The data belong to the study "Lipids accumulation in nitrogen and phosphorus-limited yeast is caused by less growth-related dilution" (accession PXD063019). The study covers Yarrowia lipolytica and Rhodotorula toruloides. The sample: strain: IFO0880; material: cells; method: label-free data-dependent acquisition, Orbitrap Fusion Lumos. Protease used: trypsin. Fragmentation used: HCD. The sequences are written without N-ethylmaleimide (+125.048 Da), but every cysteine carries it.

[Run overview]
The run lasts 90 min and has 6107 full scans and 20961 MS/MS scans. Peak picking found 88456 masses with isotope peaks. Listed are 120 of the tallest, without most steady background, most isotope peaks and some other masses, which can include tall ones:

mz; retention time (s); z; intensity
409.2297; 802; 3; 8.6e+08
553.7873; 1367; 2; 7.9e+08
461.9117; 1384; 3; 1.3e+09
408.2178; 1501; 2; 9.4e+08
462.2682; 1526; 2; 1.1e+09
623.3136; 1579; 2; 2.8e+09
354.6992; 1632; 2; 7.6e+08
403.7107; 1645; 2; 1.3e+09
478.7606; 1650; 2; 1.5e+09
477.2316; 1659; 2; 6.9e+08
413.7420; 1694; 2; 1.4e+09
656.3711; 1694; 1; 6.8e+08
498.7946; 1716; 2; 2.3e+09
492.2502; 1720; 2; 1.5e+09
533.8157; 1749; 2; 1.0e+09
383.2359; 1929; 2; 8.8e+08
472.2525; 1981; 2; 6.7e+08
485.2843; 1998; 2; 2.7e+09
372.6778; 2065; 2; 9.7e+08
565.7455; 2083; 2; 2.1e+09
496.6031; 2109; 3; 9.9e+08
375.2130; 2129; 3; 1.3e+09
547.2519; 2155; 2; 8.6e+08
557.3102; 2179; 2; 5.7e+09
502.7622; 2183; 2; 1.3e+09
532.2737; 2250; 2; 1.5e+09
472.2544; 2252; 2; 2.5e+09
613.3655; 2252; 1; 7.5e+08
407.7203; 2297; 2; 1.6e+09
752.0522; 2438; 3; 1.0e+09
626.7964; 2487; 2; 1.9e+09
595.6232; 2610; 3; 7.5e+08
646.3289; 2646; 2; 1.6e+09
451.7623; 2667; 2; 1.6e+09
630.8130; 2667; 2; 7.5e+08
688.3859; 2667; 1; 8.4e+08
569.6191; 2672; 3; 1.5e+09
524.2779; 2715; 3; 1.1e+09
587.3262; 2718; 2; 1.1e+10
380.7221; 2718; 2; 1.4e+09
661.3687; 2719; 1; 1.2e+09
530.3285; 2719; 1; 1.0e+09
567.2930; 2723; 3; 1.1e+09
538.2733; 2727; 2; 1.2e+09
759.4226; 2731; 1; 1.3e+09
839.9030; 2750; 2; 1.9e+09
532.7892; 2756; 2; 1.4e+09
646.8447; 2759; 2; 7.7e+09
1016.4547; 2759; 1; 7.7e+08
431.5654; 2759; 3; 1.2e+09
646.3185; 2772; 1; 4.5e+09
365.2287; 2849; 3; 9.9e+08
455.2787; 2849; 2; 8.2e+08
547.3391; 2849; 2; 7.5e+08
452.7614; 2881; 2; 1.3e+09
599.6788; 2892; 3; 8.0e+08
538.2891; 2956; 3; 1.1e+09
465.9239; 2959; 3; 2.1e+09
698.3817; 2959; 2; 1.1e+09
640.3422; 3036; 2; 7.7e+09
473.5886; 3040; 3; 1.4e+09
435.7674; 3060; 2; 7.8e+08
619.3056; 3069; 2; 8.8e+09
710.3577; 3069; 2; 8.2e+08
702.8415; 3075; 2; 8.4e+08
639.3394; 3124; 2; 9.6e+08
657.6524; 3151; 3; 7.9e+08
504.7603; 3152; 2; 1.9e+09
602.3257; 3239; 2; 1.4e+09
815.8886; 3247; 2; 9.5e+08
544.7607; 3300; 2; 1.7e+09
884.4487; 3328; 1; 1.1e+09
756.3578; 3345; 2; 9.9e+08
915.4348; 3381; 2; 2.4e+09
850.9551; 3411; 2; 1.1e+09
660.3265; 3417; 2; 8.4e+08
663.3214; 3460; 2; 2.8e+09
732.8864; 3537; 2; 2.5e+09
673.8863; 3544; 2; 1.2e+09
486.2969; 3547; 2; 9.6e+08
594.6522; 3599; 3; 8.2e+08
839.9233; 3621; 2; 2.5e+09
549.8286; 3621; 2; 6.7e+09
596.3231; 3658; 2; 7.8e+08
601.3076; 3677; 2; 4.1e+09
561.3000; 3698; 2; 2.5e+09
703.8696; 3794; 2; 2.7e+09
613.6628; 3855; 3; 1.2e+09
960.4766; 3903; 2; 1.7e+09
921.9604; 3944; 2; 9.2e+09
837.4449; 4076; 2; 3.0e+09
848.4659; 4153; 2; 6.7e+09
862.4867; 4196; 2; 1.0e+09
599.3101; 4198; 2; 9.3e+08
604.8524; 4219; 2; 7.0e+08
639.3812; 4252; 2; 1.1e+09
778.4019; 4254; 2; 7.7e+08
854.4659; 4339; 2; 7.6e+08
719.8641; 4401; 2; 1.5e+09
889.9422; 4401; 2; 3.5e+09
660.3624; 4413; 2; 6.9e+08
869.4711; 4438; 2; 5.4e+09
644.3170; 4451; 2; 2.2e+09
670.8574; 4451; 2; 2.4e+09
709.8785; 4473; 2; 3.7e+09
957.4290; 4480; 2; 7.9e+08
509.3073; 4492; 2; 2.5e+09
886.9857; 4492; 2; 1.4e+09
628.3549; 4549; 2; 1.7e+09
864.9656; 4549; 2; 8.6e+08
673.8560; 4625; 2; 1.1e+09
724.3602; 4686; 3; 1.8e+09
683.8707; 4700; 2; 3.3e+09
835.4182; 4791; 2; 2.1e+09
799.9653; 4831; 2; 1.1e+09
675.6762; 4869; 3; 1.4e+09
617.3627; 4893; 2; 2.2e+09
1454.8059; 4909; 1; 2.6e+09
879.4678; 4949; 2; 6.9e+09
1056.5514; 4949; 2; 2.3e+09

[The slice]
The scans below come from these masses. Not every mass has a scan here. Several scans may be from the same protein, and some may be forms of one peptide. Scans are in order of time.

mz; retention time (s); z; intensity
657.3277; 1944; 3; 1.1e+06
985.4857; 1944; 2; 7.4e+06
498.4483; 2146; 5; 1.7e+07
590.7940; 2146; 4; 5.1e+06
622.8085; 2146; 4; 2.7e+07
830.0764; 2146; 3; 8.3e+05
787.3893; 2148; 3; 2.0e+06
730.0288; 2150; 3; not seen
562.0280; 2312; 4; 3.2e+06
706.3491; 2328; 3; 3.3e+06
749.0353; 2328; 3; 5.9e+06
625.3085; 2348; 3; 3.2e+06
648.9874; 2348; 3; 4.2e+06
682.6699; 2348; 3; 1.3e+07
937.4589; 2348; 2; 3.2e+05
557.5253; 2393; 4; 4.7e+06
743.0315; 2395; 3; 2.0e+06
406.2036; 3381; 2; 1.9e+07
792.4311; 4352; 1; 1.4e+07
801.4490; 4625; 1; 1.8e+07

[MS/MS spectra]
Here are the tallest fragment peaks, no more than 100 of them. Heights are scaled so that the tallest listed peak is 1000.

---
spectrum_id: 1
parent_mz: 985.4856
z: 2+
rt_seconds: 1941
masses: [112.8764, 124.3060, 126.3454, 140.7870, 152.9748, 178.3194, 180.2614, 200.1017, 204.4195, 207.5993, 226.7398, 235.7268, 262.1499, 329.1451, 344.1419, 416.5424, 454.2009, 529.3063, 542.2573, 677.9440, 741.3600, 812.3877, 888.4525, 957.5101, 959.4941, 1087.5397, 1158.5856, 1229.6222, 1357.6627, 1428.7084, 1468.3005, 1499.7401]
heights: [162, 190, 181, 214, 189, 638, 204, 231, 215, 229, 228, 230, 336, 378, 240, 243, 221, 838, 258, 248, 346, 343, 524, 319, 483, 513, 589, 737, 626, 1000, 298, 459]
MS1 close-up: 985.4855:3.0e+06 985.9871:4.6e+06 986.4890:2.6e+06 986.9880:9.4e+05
Candidate: AQEAAAAQAAQASSNAPAVSR (99%)
Interpreted peaks:
200.1017 → b2
262.1499 → y2
329.1451 → b3
454.2009 → b5-NH3
529.3063 → y5
542.2573 → b6
741.3600 → b8
812.3877 → b9
888.4525 → y9
959.4941 → y10
1087.5397 → y11
1158.5856 → y12
1229.6222 → y13
1357.6627 → y14
1428.7084 → y15
1499.7401 → y16

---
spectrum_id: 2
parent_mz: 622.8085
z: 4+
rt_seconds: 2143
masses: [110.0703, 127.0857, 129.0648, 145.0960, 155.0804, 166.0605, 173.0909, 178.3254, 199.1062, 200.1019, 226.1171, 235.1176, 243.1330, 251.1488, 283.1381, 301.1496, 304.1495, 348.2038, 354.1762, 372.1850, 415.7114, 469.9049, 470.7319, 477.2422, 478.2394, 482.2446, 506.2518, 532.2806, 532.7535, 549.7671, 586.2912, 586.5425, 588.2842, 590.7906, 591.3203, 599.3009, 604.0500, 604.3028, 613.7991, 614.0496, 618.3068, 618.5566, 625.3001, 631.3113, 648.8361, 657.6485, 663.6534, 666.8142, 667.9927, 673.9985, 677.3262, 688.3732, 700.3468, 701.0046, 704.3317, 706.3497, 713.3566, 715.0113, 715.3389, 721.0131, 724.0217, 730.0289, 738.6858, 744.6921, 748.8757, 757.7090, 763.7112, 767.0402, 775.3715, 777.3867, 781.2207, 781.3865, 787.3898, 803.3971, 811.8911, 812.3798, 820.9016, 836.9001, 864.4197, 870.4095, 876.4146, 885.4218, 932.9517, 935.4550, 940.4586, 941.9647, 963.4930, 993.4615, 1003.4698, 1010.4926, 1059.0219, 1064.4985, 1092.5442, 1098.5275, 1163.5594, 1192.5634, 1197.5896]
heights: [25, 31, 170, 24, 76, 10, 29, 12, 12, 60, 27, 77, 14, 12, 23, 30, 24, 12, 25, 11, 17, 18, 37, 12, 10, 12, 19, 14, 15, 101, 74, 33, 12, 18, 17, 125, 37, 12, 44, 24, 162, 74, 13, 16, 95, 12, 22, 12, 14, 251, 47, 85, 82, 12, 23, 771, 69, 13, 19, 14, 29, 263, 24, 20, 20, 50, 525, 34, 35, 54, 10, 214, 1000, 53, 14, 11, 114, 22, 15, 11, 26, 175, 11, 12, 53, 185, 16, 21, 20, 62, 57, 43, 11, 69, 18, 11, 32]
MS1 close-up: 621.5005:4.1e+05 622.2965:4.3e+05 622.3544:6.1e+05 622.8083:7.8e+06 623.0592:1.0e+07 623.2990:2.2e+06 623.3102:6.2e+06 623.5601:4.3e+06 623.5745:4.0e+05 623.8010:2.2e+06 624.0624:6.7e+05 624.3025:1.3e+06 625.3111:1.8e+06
Candidate: GAATAPHLESGAEVVSAHDGVNRDK (99%)
Interpreted peaks:
110.0703 → imm. H
129.0648 → b2
145.0960 → int(AT-CO)
155.0804 → int(AT-H2O)
173.0909 → int(AT)
200.1019 → b3
235.1176 → int(PH)
243.1330 → int(LE)
251.1488 → int(HL)
283.1381 → b4-H2O
301.1496 → b4
348.2038 → int(PHL)
354.1762 → b5-H2O
372.1850 → b5
415.7114 → b9-H2O++
470.7319 → y8++
477.2422 → int(PHLE)
506.2518 → y9++
532.2806 → y4
549.7671 → y10++
588.2842 → b7-H2O
590.7906 → y11-NH3++
599.3009 → y11++
618.3068 → precursor-H2O++++
618.5566 → precursor-NH3++++
648.8361 → y12++
673.9985 → y19+++
688.3732 → y6
706.3497 → y20+++
713.3566 → y13++
730.0289 → y21+++
748.8757 → y14++
763.7112 → y22+++
777.3867 → y15++
787.3898 → y23+++
803.3971 → y7
811.8911 → y16-H2O++
820.9016 → y16++
876.4146 → y17-H2O++
885.4218 → y17++
932.9517 → y18-H2O++
935.4550 → b10
940.4586 → y8
941.9647 → y18++
1010.4926 → y19++
1059.0219 → y20++
1098.5275 → y10
1192.5634 → b13
1197.5896 → y11

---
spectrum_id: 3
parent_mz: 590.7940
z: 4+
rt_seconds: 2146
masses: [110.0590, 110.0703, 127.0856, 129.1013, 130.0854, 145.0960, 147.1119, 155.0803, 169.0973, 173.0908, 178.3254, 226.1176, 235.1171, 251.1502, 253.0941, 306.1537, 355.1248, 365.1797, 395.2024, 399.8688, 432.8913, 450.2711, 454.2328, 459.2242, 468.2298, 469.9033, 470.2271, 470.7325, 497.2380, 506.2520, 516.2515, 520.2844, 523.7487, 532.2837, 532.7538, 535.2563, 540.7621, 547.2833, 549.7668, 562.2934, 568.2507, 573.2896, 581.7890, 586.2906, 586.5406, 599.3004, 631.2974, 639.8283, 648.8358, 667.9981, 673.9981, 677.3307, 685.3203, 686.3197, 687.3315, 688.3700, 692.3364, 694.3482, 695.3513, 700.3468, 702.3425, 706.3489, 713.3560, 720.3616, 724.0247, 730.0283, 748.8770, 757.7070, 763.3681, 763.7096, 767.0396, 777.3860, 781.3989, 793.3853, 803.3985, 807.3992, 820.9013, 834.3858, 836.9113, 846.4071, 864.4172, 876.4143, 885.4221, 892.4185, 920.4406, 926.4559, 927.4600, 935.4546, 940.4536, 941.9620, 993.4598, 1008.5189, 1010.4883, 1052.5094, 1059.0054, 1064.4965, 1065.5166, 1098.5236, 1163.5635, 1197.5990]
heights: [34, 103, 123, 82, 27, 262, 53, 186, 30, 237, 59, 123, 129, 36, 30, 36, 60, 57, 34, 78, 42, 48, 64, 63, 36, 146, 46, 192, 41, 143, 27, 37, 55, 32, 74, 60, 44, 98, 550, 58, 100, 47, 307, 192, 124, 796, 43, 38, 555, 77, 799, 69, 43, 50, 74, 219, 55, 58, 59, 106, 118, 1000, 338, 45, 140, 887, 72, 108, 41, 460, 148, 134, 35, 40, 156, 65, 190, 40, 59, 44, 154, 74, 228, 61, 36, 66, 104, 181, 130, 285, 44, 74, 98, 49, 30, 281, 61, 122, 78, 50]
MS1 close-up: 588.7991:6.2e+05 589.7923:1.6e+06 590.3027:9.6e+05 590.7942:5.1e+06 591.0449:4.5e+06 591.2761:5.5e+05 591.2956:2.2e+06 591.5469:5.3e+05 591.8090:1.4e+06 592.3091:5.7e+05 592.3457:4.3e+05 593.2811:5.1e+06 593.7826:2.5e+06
Relative to scan 2, this peptide measures about 128.06 Da lighter. The two peak together, so the shorter may have broken off the longer in the ion source. The peaks in common include scan 2's y17++, y18++, y19++, y19+++, y20++, y20+++, y21+++ and y22+++. Moved by the same mass: that scan's b4 to 173.0908 (b2 here), b10 to 807.3992 (b8 here), b13 to 1064.4965 (b11 here).
Candidate: ATAPHLESGAEVVSAHDGVNRDK (99%)
Interpreted peaks:
110.0703 → imm. H
129.1013 → y1-H2O
130.0854 → y1-NH3
145.0960 → a2
147.1119 → y1
155.0803 → b2-H2O
169.0973 → int(AP)
173.0908 → b2
226.1176 → b3-H2O
235.1171 → int(PH)
251.1502 → int(HL)
253.0941 → int(HD)
306.1537 → int(APH)
395.2024 → b8-H2O++
399.8688 → y11+++
432.8913 → y12+++
459.2242 → b10-H2O++
468.2298 → b10++
470.7325 → y8++
497.2380 → y9-H2O++
506.2520 → y9++
523.7487 → b11-H2O++
532.2837 → y4
532.7538 → b11++
540.7621 → y10-H2O++
549.7668 → y10++
573.2896 → b12-H2O++
586.2906 → precursor-H2O++++
586.5406 → precursor-NH3++++
599.3004 → y11++
639.8283 → y12-H2O++
648.8358 → y12++
673.9981 → y19+++
688.3700 → y6
700.3468 → b21+++
706.3489 → y20+++
713.3560 → y13++
720.3616 → b7
730.0283 → y21+++
748.8770 → y14++
763.7096 → y22+++
777.3860 → y15++
803.3985 → y7
807.3992 → b8
820.9013 → y16++
846.4071 → b9-H2O
864.4172 → b9
876.4143 → y17-H2O++
885.4221 → y17++
935.4546 → b10
940.4536 → y8
941.9620 → y18++
1010.4883 → y19++
1059.0054 → y20++
1064.4965 → b11
1098.5236 → y10
1163.5635 → b12
1197.5990 → y11

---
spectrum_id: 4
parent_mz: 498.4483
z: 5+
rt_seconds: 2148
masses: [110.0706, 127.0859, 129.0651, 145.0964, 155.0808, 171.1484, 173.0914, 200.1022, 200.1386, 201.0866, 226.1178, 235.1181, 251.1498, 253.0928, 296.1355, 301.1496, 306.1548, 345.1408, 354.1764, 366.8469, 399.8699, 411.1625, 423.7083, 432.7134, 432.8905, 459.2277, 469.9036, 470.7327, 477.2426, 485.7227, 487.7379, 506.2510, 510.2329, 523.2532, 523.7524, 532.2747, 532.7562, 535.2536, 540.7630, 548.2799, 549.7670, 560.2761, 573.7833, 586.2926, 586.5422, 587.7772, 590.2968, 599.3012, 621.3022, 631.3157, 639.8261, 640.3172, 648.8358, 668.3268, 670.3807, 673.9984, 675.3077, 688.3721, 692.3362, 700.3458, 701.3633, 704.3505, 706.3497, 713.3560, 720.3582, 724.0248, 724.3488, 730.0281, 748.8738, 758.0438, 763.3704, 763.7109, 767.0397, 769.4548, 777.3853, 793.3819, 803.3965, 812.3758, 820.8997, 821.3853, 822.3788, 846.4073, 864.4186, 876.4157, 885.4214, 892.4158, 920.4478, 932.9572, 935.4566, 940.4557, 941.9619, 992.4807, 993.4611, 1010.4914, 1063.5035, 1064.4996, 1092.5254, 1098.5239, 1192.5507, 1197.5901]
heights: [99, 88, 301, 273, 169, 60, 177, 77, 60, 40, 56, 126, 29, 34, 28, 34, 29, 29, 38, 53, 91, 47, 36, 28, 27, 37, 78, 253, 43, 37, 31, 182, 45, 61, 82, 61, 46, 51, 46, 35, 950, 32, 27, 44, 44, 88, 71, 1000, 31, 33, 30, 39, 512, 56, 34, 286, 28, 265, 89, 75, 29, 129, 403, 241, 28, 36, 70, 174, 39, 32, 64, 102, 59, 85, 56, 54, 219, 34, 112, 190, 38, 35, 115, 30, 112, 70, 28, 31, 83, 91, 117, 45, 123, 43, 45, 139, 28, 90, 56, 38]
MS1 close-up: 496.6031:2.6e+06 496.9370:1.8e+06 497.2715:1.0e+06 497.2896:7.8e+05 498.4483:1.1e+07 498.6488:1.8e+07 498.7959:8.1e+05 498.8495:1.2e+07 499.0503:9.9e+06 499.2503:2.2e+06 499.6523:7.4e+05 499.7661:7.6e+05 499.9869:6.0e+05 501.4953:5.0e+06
Same neutral mass as scan 2, at another charge and at about the same time. The peaks in common include that scan's y16++, y17++, y18++, y19++, y19+++, y20+++, y21+++ and y22+++.
Candidate: GAATAPHLESGAEVVSAHDGVNRDK (99%)
Interpreted peaks:
110.0706 → imm. H
129.0651 → b2
145.0964 → int(AT-CO)
155.0808 → int(AT-H2O)
173.0914 → int(AT)
200.1022 → b3
201.0866 → int(AE)
235.1181 → int(PH)
251.1498 → int(HL)
253.0928 → int(HD)
296.1355 → int(SAH)
301.1496 → b4
306.1548 → int(APH)
345.1408 → int(ESGA)
354.1764 → b5-H2O
366.8469 → y10+++
399.8699 → y11+++
411.1625 → int(SAHD)
432.8905 → y12+++
459.2277 → b10-H2O++
470.7327 → y8++
477.2426 → int(PHLE)
487.7379 → b11-H2O++
506.2510 → y9++
523.2532 → b12-H2O++
540.7630 → y10-H2O++
549.7670 → y10++
587.7772 → b13-H2O++
590.2968 → y11-H2O++
599.3012 → y11++
639.8261 → y12-H2O++
640.3172 → y12-NH3++
648.8358 → y12++
673.9984 → y19+++
688.3721 → y6
704.3505 → y13-H2O++
706.3497 → y20+++
713.3560 → y13++
730.0281 → y21+++
748.8738 → y14++
763.7109 → y22+++
777.3853 → y15++
803.3965 → y7
820.8997 → y16++
876.4157 → y17-H2O++
885.4214 → y17++
932.9572 → y18-H2O++
935.4566 → b10
940.4557 → y8
941.9619 → y18++
992.4807 → b11
1010.4914 → y19++
1098.5239 → y10
1192.5507 → b13
1197.5901 → y11

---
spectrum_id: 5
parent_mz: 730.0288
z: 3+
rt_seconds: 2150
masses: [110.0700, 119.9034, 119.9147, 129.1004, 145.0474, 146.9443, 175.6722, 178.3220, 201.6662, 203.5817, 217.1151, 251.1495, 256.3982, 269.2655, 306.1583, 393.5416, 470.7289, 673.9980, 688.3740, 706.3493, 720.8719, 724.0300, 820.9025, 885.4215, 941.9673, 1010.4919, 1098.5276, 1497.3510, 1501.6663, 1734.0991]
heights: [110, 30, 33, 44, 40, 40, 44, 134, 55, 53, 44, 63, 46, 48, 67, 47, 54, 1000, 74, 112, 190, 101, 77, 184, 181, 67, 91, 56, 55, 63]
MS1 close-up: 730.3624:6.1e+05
Compared with scan 3, the neutral mass is about 172.08 Da lighter. Recurring here: scan 3's y8++, y10, y16++, y17++, y18++, y19++, y19+++ and y20+++.
Candidate: APHLESGAEVVSAHDGVNRDK (90%)
Interpreted peaks:
110.0700 → imm. H
129.1004 → y1-H2O
306.1583 → b3
470.7289 → y8++
673.9980 → y19+++
688.3740 → y6
706.3493 → y20+++
724.0300 → precursor-H2O+++
820.9025 → y16++
885.4215 → y17++
941.9673 → y18++
1010.4919 → y19++
1098.5276 → y10

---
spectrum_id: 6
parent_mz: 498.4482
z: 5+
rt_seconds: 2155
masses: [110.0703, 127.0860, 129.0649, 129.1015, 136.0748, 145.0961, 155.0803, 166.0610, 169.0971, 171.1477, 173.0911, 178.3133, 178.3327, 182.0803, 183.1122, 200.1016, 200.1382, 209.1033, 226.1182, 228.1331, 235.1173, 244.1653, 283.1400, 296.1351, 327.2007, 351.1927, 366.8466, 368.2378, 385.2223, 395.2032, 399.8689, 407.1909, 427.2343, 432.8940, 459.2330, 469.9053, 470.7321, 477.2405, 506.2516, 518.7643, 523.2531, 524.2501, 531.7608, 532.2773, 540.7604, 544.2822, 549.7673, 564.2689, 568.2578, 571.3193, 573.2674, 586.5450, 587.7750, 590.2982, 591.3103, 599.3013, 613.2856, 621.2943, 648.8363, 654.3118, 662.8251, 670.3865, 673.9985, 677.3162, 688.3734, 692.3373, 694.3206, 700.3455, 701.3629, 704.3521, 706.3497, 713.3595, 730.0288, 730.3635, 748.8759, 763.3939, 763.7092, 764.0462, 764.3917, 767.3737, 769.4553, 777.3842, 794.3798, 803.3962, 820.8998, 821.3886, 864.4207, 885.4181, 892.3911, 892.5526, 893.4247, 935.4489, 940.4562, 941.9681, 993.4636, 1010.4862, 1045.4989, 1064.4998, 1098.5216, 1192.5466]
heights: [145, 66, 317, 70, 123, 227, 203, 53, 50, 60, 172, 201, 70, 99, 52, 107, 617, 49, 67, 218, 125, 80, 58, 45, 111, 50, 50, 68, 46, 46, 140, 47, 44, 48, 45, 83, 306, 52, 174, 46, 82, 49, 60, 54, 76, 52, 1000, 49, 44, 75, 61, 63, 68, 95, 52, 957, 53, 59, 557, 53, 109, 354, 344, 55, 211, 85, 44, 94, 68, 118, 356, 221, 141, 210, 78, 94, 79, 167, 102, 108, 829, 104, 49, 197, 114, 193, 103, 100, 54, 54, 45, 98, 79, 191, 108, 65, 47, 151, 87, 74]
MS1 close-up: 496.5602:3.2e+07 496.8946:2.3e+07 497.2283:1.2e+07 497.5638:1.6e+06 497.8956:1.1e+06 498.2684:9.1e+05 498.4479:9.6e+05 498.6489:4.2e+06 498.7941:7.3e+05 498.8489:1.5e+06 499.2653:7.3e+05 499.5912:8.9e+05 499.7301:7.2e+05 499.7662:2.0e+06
Same neutral mass as scan 2, in a different charge state and at about the same time. Shared peaks include that scan's y16++, y17++, y18++, y19++, y19+++, y20+++, y21+++ and y22+++.
Candidate: GAATAPHLESGAEVVSAHDGVNRDK (99%)
Interpreted peaks:
110.0703 → imm. H
129.0649 → b2
129.1015 → y1-H2O
145.0961 → int(AT-CO)
155.0803 → int(AT-H2O)
169.0971 → int(AP)
173.0911 → int(AT)
200.1016 → b3
209.1033 → int(AH)
235.1173 → int(PH)
283.1400 → b4-H2O
296.1351 → int(SAH)
351.1927 → b8-H2O++
366.8466 → y10+++
395.2032 → int(VSAH)
399.8689 → y11+++
432.8940 → y12+++
459.2330 → b10-H2O++
470.7321 → y8++
477.2405 → int(PHLE)
506.2516 → y9++
523.2531 → b12-H2O++
532.2773 → y4
540.7604 → y10-H2O++
549.7673 → y10++
587.7750 → b13-H2O++
590.2982 → y11-H2O++
599.3013 → y11++
621.2943 → int(PHLESG)
648.8363 → y12++
673.9985 → y19+++
688.3734 → y6
701.3629 → b8-H2O
704.3521 → y13-H2O++
706.3497 → y20+++
713.3595 → y13++
730.0288 → y21+++
730.3635 → b16-H2O++
748.8759 → y14++
763.7092 → y22+++
764.0462 → y22+++ 13C
777.3842 → y15++
803.3962 → y7
820.8998 → y16++
885.4181 → y17++
935.4489 → b10
940.4562 → y8
941.9681 → y18++
1010.4862 → y19++
1045.4989 → b12-H2O
1098.5216 → y10
1192.5466 → b13

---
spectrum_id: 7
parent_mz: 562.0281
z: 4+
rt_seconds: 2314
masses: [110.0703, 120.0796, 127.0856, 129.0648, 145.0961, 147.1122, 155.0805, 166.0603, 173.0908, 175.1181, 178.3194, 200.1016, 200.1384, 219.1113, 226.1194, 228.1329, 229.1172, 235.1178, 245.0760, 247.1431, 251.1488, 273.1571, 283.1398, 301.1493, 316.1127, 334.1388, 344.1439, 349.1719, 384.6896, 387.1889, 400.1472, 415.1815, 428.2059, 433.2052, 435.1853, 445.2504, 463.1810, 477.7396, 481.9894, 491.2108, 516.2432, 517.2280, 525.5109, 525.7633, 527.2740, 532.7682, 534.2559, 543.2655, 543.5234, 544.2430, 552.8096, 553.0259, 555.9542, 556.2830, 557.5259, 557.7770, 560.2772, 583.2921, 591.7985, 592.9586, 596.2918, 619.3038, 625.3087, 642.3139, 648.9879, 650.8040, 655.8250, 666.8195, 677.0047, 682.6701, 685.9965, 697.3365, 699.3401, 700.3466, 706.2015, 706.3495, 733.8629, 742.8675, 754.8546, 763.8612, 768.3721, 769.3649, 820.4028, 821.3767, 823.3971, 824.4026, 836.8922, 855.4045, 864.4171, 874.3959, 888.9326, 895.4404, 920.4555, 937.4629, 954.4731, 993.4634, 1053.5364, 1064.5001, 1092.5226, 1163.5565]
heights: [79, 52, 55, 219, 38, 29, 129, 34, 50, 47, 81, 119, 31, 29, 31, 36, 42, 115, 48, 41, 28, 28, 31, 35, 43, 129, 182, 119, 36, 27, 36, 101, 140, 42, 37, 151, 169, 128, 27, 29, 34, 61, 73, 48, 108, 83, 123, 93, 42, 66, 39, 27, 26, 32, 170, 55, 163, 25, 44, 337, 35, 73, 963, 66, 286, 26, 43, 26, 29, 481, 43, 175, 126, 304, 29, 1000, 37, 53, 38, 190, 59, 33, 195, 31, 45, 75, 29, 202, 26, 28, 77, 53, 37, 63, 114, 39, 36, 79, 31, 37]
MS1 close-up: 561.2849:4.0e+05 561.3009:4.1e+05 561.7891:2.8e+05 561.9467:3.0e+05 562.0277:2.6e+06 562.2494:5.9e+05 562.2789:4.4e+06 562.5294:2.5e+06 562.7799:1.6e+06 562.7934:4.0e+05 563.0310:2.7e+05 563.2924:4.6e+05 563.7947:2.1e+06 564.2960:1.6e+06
Relative to scan 6, this peptide measures about 243.12 Da lighter. Recurring here: scan 6's b2 and b3. Shifted by that mass, divided by the ion's charge: that scan's y6 to 445.2504 (y4 here), y7 to 560.2772 (y5 here), y8 to 697.3365 (y6 here), y8++ to 349.1719 (y6++ here), y9++ to 384.6896 (y7++ here).
Candidate: GAATAPHLESGAEVVSAHDGVNR (99%)
Interpreted peaks:
110.0703 → imm. H
129.0648 → b2
145.0961 → int(AT-CO)
155.0805 → int(AT-H2O)
173.0908 → int(AT)
175.1181 → y1
200.1016 → b3
229.1172 → int(EV)
235.1178 → int(PH)
251.1488 → int(HL)
273.1571 → a4
283.1398 → b4-H2O
301.1493 → b4
349.1719 → y6++
384.6896 → y7++
387.1889 → int(LESG)
428.2059 → y8++
445.2504 → y4
477.7396 → y9++
527.2740 → y10++
557.5259 → precursor-H2O++++
557.7770 → precursor-NH3++++
560.2772 → y5
591.7985 → y11++
592.9586 → y17+++
625.3087 → y18+++
648.9879 → y19+++
655.8250 → y13++
682.6701 → y20+++
697.3365 → y6
699.3401 → y14++
706.3495 → y21+++
754.8546 → y15-H2O++
763.8612 → y15++
768.3721 → y7
820.4028 → y16++
855.4045 → y8
888.9326 → y17++
937.4629 → y18++
954.4731 → y9
1053.5364 → y10

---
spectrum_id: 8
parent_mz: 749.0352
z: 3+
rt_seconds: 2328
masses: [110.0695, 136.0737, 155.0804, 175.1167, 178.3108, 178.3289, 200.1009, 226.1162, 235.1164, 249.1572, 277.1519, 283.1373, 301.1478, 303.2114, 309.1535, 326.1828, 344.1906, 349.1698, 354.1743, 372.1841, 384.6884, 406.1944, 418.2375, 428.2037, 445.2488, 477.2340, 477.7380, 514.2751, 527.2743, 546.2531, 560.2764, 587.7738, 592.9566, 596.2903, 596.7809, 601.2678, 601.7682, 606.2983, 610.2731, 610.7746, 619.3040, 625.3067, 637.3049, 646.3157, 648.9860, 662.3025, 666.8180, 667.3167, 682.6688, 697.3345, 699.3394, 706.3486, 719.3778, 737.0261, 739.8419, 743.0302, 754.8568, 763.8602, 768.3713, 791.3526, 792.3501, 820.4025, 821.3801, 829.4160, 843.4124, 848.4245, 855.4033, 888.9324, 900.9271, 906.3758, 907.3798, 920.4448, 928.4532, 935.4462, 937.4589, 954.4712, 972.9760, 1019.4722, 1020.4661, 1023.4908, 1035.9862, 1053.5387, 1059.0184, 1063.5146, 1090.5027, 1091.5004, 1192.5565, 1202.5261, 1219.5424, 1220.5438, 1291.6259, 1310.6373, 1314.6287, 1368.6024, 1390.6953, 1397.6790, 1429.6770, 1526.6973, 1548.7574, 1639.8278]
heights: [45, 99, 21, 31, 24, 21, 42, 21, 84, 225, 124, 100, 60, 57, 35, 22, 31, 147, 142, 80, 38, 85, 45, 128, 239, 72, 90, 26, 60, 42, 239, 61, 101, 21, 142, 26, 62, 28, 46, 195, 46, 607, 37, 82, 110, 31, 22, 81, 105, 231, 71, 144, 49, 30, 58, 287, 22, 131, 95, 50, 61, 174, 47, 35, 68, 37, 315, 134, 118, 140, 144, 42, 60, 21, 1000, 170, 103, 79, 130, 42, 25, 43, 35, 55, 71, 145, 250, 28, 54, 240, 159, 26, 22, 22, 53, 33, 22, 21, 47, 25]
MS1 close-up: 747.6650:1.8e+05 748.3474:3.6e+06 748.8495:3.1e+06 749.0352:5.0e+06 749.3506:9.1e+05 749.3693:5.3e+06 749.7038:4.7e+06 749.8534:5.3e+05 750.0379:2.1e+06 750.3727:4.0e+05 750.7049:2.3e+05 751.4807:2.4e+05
The same neutral mass as scan 7, at another charge and at about the same time. The peaks in common include that scan's y10++, y14++, y15++, y16++, y17++, y18++, y20+++ and y21+++.
Candidate: GAATAPHLESGAEVVSAHDGVNR (99%)
Interpreted peaks:
110.0695 → imm. H
175.1167 → y1
200.1009 → b3
235.1164 → int(PH)
283.1373 → b4-H2O
301.1478 → b4
344.1906 → a5
349.1698 → y6++
354.1743 → b5-H2O
372.1841 → b5
384.6884 → y7++
428.2037 → y8++
445.2488 → y4
477.7380 → y9++
527.2743 → y10++
560.2764 → y5
587.7738 → b13-H2O++
596.7809 → b13++
606.2983 → b7
637.3049 → b14-H2O++
646.3157 → b14++
682.6688 → y20+++
697.3345 → y6
699.3394 → y14++
706.3486 → y21+++
719.3778 → b8
743.0302 → precursor-H2O+++
754.8568 → y15-H2O++
763.8602 → y15++
768.3713 → y7
820.4025 → y16++
843.4124 → b18++
848.4245 → b9
855.4033 → y8
888.9324 → y17++
900.9271 → b19++
928.4532 → y18-H2O++
935.4462 → b10
937.4589 → y18++
954.4712 → y9
972.9760 → y19++
1023.4908 → y20++
1035.9862 → b22++
1053.5387 → y10
1059.0184 → y21++
1063.5146 → b12
1192.5565 → b13
1291.6259 → b14
1310.6373 → y13
1390.6953 → b15
1397.6790 → y14
1526.6973 → y15
1548.7574 → b17
Looks chimeric with: YLEALDEEDDRK, charge 2, m/z 748.35; its peaks: b2 277.1519, y2 303.2114, b3 406.1944, y3 418.2375, b4 477.2340, y6 791.3526, y7 906.3758, y9 1090.5027, y10 1219.5424

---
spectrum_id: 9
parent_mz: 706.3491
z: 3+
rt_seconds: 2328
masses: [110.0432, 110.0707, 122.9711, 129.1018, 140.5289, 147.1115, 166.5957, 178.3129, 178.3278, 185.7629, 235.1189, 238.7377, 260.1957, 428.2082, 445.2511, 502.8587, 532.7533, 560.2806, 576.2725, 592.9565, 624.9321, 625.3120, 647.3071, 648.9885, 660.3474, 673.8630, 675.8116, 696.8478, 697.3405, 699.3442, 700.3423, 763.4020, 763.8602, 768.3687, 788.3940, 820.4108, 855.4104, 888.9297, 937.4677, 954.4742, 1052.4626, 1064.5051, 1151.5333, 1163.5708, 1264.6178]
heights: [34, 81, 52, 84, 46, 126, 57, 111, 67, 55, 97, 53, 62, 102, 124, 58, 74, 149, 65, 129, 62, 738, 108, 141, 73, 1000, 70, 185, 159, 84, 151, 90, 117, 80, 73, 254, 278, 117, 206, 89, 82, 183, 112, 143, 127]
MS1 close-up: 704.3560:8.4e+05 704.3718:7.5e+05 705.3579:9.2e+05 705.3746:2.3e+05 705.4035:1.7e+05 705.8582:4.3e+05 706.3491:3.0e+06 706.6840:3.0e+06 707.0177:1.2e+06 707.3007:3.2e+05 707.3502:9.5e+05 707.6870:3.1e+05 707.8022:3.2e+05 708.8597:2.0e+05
Compared with scan 7, this peptide measures about 128.06 Da lighter. Recurring here: that scan's y9, y14++, y15++, y16++, y17++, y18++, y18+++ and y19+++.
Candidate: ATAPHLESGAEVVSAHDGVNR (99%)
Interpreted peaks:
110.0707 → imm. H
428.2082 → y8++
445.2511 → y4
532.7533 → b11++
560.2806 → y5
625.3120 → y18+++
647.3071 → y13-NH3++
648.9885 → y19+++
697.3405 → y6
699.3442 → y14++
700.3423 → precursor-H2O+++
763.8602 → y15++
768.3687 → y7
820.4108 → y16++
855.4104 → y8
888.9297 → y17++
937.4677 → y18++
954.4742 → y9
1064.5051 → b11
1163.5708 → b12

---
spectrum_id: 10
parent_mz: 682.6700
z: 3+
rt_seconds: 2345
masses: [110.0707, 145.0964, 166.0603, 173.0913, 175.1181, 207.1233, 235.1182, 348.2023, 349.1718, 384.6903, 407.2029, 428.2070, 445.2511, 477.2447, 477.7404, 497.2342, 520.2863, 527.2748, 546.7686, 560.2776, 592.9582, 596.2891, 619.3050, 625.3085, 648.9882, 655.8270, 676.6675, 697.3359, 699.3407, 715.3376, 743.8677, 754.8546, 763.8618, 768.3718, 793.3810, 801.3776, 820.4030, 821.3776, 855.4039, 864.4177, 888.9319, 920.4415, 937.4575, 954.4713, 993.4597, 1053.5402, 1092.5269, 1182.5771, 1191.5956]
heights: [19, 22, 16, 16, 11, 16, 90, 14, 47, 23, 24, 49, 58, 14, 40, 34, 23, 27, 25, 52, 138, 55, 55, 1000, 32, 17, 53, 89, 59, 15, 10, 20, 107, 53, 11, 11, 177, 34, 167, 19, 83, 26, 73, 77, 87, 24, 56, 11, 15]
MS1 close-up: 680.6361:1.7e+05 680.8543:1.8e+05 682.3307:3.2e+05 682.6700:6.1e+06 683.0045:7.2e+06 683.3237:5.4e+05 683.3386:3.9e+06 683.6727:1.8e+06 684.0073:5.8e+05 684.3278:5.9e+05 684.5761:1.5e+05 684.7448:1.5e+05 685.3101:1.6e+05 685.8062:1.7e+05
Compared with scan 9, the neutral mass is about 71.04 Da lighter. Recurring here: that scan's y9, y14++, y15++, y16++, y17++, y18++, y18+++ and y19+++. Shifted by that mass, divided by the ion's charge: scan 9's b11 to 993.4597 (b10 here), b11++ to 497.2342 (b10++ here), b12 to 1092.5269 (b11 here).
Candidate: TAPHLESGAEVVSAHDGVNR (99%)
Interpreted peaks:
110.0707 → imm. H
145.0964 → a2
173.0913 → b2
175.1181 → y1
207.1233 → int(PH-CO)
235.1182 → int(PH)
348.2023 → int(PHL)
349.1718 → y6++
384.6903 → y7++
407.2029 → b4
428.2070 → y8++
445.2511 → y4
477.2447 → int(PHLE)
477.7404 → y9++
497.2342 → b10++
520.2863 → b5
527.2748 → y10++
546.7686 → b11++
560.2776 → y5
592.9582 → y17+++
625.3085 → y18+++
648.9882 → y19+++
655.8270 → y13++
676.6675 → precursor-H2O+++
697.3359 → y6
699.3407 → y14++
743.8677 → b15++
754.8546 → y15-H2O++
763.8618 → y15++
768.3718 → y7
793.3810 → b8
801.3776 → b16++
820.4030 → y16++
855.4039 → y8
864.4177 → b9
888.9319 → y17++
937.4575 → y18++
954.4713 → y9
993.4597 → b10
1053.5402 → y10
1092.5269 → b11
1182.5771 → y11
1191.5956 → b12

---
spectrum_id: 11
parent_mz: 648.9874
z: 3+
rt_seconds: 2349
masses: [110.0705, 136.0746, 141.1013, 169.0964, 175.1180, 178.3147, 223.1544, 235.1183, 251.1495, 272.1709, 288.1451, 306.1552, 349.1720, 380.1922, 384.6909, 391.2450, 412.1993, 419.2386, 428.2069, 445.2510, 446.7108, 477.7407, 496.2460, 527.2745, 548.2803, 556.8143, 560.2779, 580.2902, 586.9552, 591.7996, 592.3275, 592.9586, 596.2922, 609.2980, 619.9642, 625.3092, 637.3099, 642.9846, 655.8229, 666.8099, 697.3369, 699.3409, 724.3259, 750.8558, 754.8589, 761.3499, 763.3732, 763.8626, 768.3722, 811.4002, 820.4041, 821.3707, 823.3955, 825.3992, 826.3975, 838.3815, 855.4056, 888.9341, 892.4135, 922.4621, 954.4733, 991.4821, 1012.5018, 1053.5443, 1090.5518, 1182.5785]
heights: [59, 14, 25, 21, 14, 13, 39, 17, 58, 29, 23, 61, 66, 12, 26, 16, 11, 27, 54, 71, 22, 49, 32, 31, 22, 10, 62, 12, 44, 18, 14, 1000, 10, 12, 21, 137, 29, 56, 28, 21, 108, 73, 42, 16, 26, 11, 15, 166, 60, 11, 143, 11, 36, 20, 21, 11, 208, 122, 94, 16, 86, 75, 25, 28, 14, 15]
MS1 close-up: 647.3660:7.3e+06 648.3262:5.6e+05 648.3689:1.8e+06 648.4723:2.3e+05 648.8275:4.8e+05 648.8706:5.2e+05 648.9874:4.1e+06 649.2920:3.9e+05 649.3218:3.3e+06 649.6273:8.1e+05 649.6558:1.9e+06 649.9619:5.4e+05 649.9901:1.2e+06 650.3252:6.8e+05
Relative to scan 10, this peptide measures about 101.05 Da lighter. The two peak together, so the shorter may have broken off the longer in the ion source. Shared peaks include that scan's y11, y13++, y14++, y15++, y16++, y17++, y17+++ and y18+++. Shifted by that mass, divided by the ion's charge: that scan's b4 to 306.1552 (b3 here), b5 to 419.2386 (b4 here), b9 to 763.3732 (b8 here), b10 to 892.4135 (b9 here), b10++ to 446.7108 (b9++ here).
Candidate: APHLESGAEVVSAHDGVNR (99%)
Interpreted peaks:
110.0705 → imm. H
141.1013 → a2
169.0964 → b2
175.1180 → y1
223.1544 → int(HL-CO)
235.1183 → int(PH)
251.1495 → int(HL)
288.1451 → b3-H2O
306.1552 → b3
349.1720 → y6++
380.1922 → int(HLE)
384.6909 → y7++
391.2450 → a4
419.2386 → b4
428.2069 → y8++
445.2510 → y4
446.7108 → b9++
477.7407 → y9++
496.2460 → b10++
527.2745 → y10++
548.2803 → b5
560.2779 → y5
580.2902 → b12-H2O++
591.7996 → y11++
592.9586 → y17+++
625.3092 → y18+++
642.9846 → precursor-H2O+++
655.8229 → y13++
697.3369 → y6
699.3409 → y14++
750.8558 → b15++
754.8589 → y15-H2O++
763.3732 → b8
763.8626 → y15++
768.3722 → y7
811.4002 → y16-H2O++
820.4041 → y16++
838.3815 → y8-NH3
855.4056 → y8
888.9341 → y17++
892.4135 → b9
954.4733 → y9
991.4821 → b10
1053.5443 → y10
1090.5518 → b11
1182.5785 → y11

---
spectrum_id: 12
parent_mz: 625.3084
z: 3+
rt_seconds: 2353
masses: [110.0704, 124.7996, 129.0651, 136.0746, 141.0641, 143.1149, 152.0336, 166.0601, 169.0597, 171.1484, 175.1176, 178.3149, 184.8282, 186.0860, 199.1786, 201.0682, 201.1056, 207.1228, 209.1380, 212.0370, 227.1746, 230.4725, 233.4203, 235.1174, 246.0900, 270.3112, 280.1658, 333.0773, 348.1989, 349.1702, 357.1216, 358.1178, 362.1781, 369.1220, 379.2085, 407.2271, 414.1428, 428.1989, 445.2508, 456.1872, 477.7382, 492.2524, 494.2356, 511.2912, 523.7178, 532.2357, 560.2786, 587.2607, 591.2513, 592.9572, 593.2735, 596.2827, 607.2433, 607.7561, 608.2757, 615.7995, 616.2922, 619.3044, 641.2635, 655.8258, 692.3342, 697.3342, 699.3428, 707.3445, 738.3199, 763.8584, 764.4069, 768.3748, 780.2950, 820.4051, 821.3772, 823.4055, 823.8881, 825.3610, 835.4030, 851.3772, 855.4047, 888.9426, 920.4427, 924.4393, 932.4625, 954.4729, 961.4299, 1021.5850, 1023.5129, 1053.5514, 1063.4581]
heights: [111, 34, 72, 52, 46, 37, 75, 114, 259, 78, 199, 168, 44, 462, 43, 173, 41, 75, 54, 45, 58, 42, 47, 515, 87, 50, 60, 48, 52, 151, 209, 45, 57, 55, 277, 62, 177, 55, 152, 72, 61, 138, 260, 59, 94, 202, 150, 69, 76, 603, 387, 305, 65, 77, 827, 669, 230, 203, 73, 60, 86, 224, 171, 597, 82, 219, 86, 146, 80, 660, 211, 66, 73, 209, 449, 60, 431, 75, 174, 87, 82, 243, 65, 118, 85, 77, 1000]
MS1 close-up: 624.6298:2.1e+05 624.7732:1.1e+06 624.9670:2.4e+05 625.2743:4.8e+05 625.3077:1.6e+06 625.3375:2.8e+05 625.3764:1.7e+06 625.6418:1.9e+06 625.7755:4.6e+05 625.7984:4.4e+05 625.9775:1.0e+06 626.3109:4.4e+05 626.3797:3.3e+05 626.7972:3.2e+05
Relative to scan 11, the neutral mass is about 71.04 Da lighter. The two peak together, so the shorter may have broken off the longer in the ion source. Shared peaks include scan 11's y9++, y10, y13++, y14++, y15++, y16++, y17++ and y17+++. Moved by the same mass: that scan's b3 to 235.1174 (b2 here), b4 to 348.1989 (b3 here), b8 to 692.3342 (b7 here), b9 to 821.3772 (b8 here), b10 to 920.4427 (b9 here).
Candidate: PHLESGAEVVSAHDGVNR (99%)
Interpreted peaks:
110.0704 → imm. H
175.1176 → y1
207.1228 → a2
235.1174 → b2
348.1989 → b3
349.1702 → y6++
428.1989 → y8++
445.2508 → y4
477.7382 → y9++
560.2786 → y5
592.9572 → y17+++
619.3044 → precursor-H2O+++
655.8258 → y13++
692.3342 → b7
697.3342 → y6
699.3428 → y14++
763.8584 → y15++
768.3748 → y7
820.4051 → y16++
821.3772 → b8
855.4047 → y8
888.9426 → y17++
920.4427 → b9
954.4729 → y9
1053.5514 → y10

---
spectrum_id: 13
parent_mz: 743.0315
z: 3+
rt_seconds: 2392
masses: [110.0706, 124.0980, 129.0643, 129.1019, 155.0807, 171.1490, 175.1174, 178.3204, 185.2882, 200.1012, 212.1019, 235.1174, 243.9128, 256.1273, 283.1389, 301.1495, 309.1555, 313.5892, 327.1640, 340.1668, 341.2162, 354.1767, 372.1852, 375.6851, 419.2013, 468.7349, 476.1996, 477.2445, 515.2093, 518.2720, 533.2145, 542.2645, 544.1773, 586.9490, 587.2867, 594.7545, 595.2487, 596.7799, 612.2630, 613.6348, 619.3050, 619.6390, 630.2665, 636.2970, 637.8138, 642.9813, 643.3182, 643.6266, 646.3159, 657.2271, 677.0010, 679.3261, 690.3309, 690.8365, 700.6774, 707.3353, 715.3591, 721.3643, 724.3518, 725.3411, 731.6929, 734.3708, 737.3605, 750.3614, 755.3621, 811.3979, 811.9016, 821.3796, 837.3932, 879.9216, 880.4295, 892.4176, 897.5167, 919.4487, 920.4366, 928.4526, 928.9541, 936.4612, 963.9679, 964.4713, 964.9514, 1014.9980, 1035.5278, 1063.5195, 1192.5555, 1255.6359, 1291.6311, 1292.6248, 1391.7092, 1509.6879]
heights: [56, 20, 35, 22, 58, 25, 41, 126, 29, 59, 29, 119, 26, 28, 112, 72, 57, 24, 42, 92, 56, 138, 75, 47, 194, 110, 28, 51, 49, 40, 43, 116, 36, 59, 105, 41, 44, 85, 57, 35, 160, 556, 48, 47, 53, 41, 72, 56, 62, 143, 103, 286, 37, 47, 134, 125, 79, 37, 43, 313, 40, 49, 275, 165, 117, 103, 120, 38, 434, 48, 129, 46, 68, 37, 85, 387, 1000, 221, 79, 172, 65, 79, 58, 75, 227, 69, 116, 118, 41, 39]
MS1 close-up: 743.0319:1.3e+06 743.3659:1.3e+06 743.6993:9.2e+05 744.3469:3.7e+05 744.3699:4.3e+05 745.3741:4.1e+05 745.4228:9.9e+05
Relative to scan 7, the neutral mass is about 18.01 Da lighter. Recurring here: scan 7's b2, b3, b4 and y1. Shifted by that mass, divided by the ion's charge: that scan's y5 to 542.2645, y6 to 679.3261, y6++ to 340.1668, y7 to 750.3614, y7++ to 375.6851.
Candidate: GAATAPHLESGAEVVSAHD[Dehydrated]GVNR (85%)
Interpreted peaks:
110.0706 → imm. H
129.0643 → b2
175.1174 → y1
200.1012 → b3
235.1174 → int(PH)
283.1389 → b4-H2O
301.1495 → b4
340.1668 → y6++
354.1767 → b5-H2O
372.1852 → b5
375.6851 → y7++
419.2013 → y8++
468.7349 → y9++
477.2445 → int(PHLE)
518.2720 → y10++
542.2645 → y5
596.7799 → b13++
637.8138 → y13-H2O++
646.3159 → b14++
679.3261 → y6
690.3309 → y14++
690.8365 → y14++ 13C
737.3605 → precursor-NH3+++
750.3614 → y7
811.3979 → y16++
811.9016 → y16++ 13C
837.3932 → y8
879.9216 → y17++
919.4487 → y9-NH3
920.4366 → b20++
928.4526 → y18++
936.4612 → y9
963.9679 → y19++
964.4713 → y19++ 13C
1035.5278 → y10
1063.5195 → b12
1192.5555 → b13
1291.6311 → b14
1292.6248 → y13

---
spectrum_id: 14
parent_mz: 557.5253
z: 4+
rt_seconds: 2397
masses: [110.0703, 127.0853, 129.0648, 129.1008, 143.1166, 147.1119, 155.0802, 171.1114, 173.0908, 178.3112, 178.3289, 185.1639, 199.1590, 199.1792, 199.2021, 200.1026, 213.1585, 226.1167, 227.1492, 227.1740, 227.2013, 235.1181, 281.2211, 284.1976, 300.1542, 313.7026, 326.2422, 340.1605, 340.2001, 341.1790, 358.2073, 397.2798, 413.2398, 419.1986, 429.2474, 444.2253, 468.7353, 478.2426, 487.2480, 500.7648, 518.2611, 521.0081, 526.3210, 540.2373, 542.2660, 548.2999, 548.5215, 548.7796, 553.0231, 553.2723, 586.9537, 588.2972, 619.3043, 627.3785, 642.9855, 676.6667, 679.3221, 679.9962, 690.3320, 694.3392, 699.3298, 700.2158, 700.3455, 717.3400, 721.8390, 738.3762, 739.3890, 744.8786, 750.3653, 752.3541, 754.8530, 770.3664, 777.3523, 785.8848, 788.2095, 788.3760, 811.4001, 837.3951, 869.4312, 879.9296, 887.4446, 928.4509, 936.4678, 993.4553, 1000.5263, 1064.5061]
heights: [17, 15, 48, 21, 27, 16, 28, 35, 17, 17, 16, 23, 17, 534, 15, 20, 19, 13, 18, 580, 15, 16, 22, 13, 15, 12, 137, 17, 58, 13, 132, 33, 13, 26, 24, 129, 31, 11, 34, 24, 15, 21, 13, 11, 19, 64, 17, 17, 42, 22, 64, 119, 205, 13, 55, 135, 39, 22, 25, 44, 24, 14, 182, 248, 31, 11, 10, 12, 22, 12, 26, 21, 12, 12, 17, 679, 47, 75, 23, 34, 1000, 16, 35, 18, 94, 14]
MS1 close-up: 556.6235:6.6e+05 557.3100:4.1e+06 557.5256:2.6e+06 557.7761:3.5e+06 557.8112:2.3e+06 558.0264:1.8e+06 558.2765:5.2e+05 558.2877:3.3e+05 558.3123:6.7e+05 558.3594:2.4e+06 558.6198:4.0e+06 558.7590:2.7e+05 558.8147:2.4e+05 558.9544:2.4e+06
Same neutral mass as scan 13, in a different charge state and at about the same time. The peaks in common include scan 13's y8++, y9, y9++, y10++, y14++, y16++, y17++ and y18++.
Candidate: GAATAPHLESGAEVVSAHD[Dehydrated]GVNR (85%)
Interpreted peaks:
110.0703 → imm. H
129.0648 → b2
200.1026 → b3
300.1542 → int(AEV)
340.1605 → y6++
341.1790 → int(ATAP)
419.1986 → y8++
468.7353 → y9++
518.2611 → y10++
542.2660 → y5
553.0231 → precursor-H2O++++
553.2723 → precursor-NH3++++
586.9537 → y17+++
588.2972 → b7-H2O
619.3043 → y18+++
642.9855 → y19+++
676.6667 → y20+++
679.3221 → y6
690.3320 → y14++
700.3455 → y21+++
750.3653 → y7
754.8530 → y15++
811.4001 → y16++
837.3951 → y8
879.9296 → y17++
928.4509 → y18++
936.4678 → y9

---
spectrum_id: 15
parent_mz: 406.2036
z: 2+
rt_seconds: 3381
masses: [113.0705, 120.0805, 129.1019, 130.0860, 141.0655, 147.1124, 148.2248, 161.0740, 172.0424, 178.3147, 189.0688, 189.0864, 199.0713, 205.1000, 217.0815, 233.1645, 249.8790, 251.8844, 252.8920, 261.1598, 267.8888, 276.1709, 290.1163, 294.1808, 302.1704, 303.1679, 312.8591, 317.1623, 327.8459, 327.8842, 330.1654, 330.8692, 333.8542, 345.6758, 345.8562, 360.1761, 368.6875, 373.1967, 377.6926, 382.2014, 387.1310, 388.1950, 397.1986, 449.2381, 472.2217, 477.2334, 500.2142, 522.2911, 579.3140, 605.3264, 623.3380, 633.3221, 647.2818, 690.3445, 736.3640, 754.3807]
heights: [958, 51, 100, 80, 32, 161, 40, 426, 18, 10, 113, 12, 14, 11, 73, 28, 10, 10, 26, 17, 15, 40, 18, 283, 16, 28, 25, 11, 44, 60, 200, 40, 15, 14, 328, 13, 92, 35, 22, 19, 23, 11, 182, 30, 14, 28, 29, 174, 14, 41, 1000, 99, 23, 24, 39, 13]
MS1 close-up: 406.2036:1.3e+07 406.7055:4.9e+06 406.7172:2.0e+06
Candidate: GMTDLFK (99%)
Interpreted peaks:
120.0805 → imm. F
129.1019 → y1-H2O
130.0860 → y1-NH3
147.1124 → y1
161.0740 → a2
189.0688 → b2
189.0864 → int(TD-CO)
199.0713 → int(TD-H2O)
217.0815 → int(TD)
233.1645 → int(LF-CO)
261.1598 → int(LF)
276.1709 → y2-H2O
290.1163 → b3
294.1808 → y2
303.1679 → y5-H2O++
330.1654 → int(TDL)
368.6875 → y6-H2O++
377.6926 → y6++
387.1310 → b4-H2O
397.1986 → precursor-H2O++
477.2334 → int(TDLF)
500.2142 → b5-H2O
522.2911 → y4
605.3264 → y5-H2O
623.3380 → y5
647.2818 → b6-H2O
736.3640 → y6-H2O
754.3807 → y6

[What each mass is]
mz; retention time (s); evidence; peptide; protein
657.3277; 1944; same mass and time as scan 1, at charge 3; AQEAAAAQAAQASSNAPAVSR; BY PROTMAP: gi|472587229|gb|EMS24728.1| regulator of G protein signaling [Rhodosporidium toruloides NP11] gi|647401153|emb|CDR47189.1| RHTO0S14e00474g1_1 [Rhodosporidium toruloides] (A0A0K3CAC6)
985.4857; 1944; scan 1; AQEAAAAQAAQASSNAPAVSR; BY PROTMAP: gi|472587229|gb|EMS24728.1| regulator of G protein signaling [Rhodosporidium toruloides NP11] gi|647401153|emb|CDR47189.1| RHTO0S14e00474g1_1 [Rhodosporidium toruloides] (A0A0K3CAC6)
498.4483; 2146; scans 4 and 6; GAATAPHLESGAEVVSAHDGVNRDK; RHTO0S27e01574g1_1 (A0A061BHT4)
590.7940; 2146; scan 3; ATAPHLESGAEVVSAHDGVNRDK; RHTO0S27e01574g1_1 (A0A061BHT4)
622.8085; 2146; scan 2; GAATAPHLESGAEVVSAHDGVNRDK; RHTO0S27e01574g1_1 (A0A061BHT4)
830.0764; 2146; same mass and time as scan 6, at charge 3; GAATAPHLESGAEVVSAHDGVNRDK; RHTO0S27e01574g1_1 (A0A061BHT4)
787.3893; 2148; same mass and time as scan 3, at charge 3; ATAPHLESGAEVVSAHDGVNRDK; RHTO0S27e01574g1_1 (A0A061BHT4)
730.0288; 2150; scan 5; APHLESGAEVVSAHDGVNRDK; RHTO0S27e01574g1_1 (A0A061BHT4)
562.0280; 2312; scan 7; GAATAPHLESGAEVVSAHDGVNR; RHTO0S27e01574g1_1 (A0A061BHT4)
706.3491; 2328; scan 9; ATAPHLESGAEVVSAHDGVNR; RHTO0S27e01574g1_1 (A0A061BHT4)
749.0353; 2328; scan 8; GAATAPHLESGAEVVSAHDGVNR; RHTO0S27e01574g1_1 (A0A061BHT4)
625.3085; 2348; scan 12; PHLESGAEVVSAHDGVNR; RHTO0S27e01574g1_1 (A0A061BHT4)
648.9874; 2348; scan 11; APHLESGAEVVSAHDGVNR; RHTO0S27e01574g1_1 (A0A061BHT4)
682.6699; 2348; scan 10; TAPHLESGAEVVSAHDGVNR; RHTO0S27e01574g1_1 (A0A061BHT4)
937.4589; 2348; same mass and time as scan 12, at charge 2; PHLESGAEVVSAHDGVNR; RHTO0S27e01574g1_1 (A0A061BHT4)
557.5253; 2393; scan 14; GAATAPHLESGAEVVSAHD[Dehydrated]GVNR; RHTO0S27e01574g1_1 (A0A061BHT4)
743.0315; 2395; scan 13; GAATAPHLESGAEVVSAHD[Dehydrated]GVNR; RHTO0S27e01574g1_1 (A0A061BHT4)
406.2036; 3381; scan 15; GMTDLFK; BY PROTMAP: gi|472587229|gb|EMS24728.1| regulator of G protein signaling [Rhodosporidium toruloides NP11] gi|647401153|emb|CDR47189.1| RHTO0S14e00474g1_1 [Rhodosporidium toruloides] (A0A0K3CAC6)
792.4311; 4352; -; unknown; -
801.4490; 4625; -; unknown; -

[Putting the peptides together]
- Scans 1 and 15: 2 peptides of BY PROTMAP: gi|472587229|gb|EMS24728.1| regulator of G protein signaling [Rhodosporidium toruloides NP11] gi|647401153|emb|CDR47189.1| RHTO0S14e00474g1_1 [Rhodosporidium toruloides] (FGENESH: predicted gene_2.520, A0A0K3CAC6). These scans cover residues 363-383 and 428-434 of its 724 residues.
- Scans 2, 3, 4, 5, 6, 7, 8, 9, 10, 11, 12, 13 and 14: 8 peptides of RHTO0S27e01574g1_1 (RHTO0S_27e01574g, A0A061BHT4). These scans cover residues 20-44 of its 522 residues.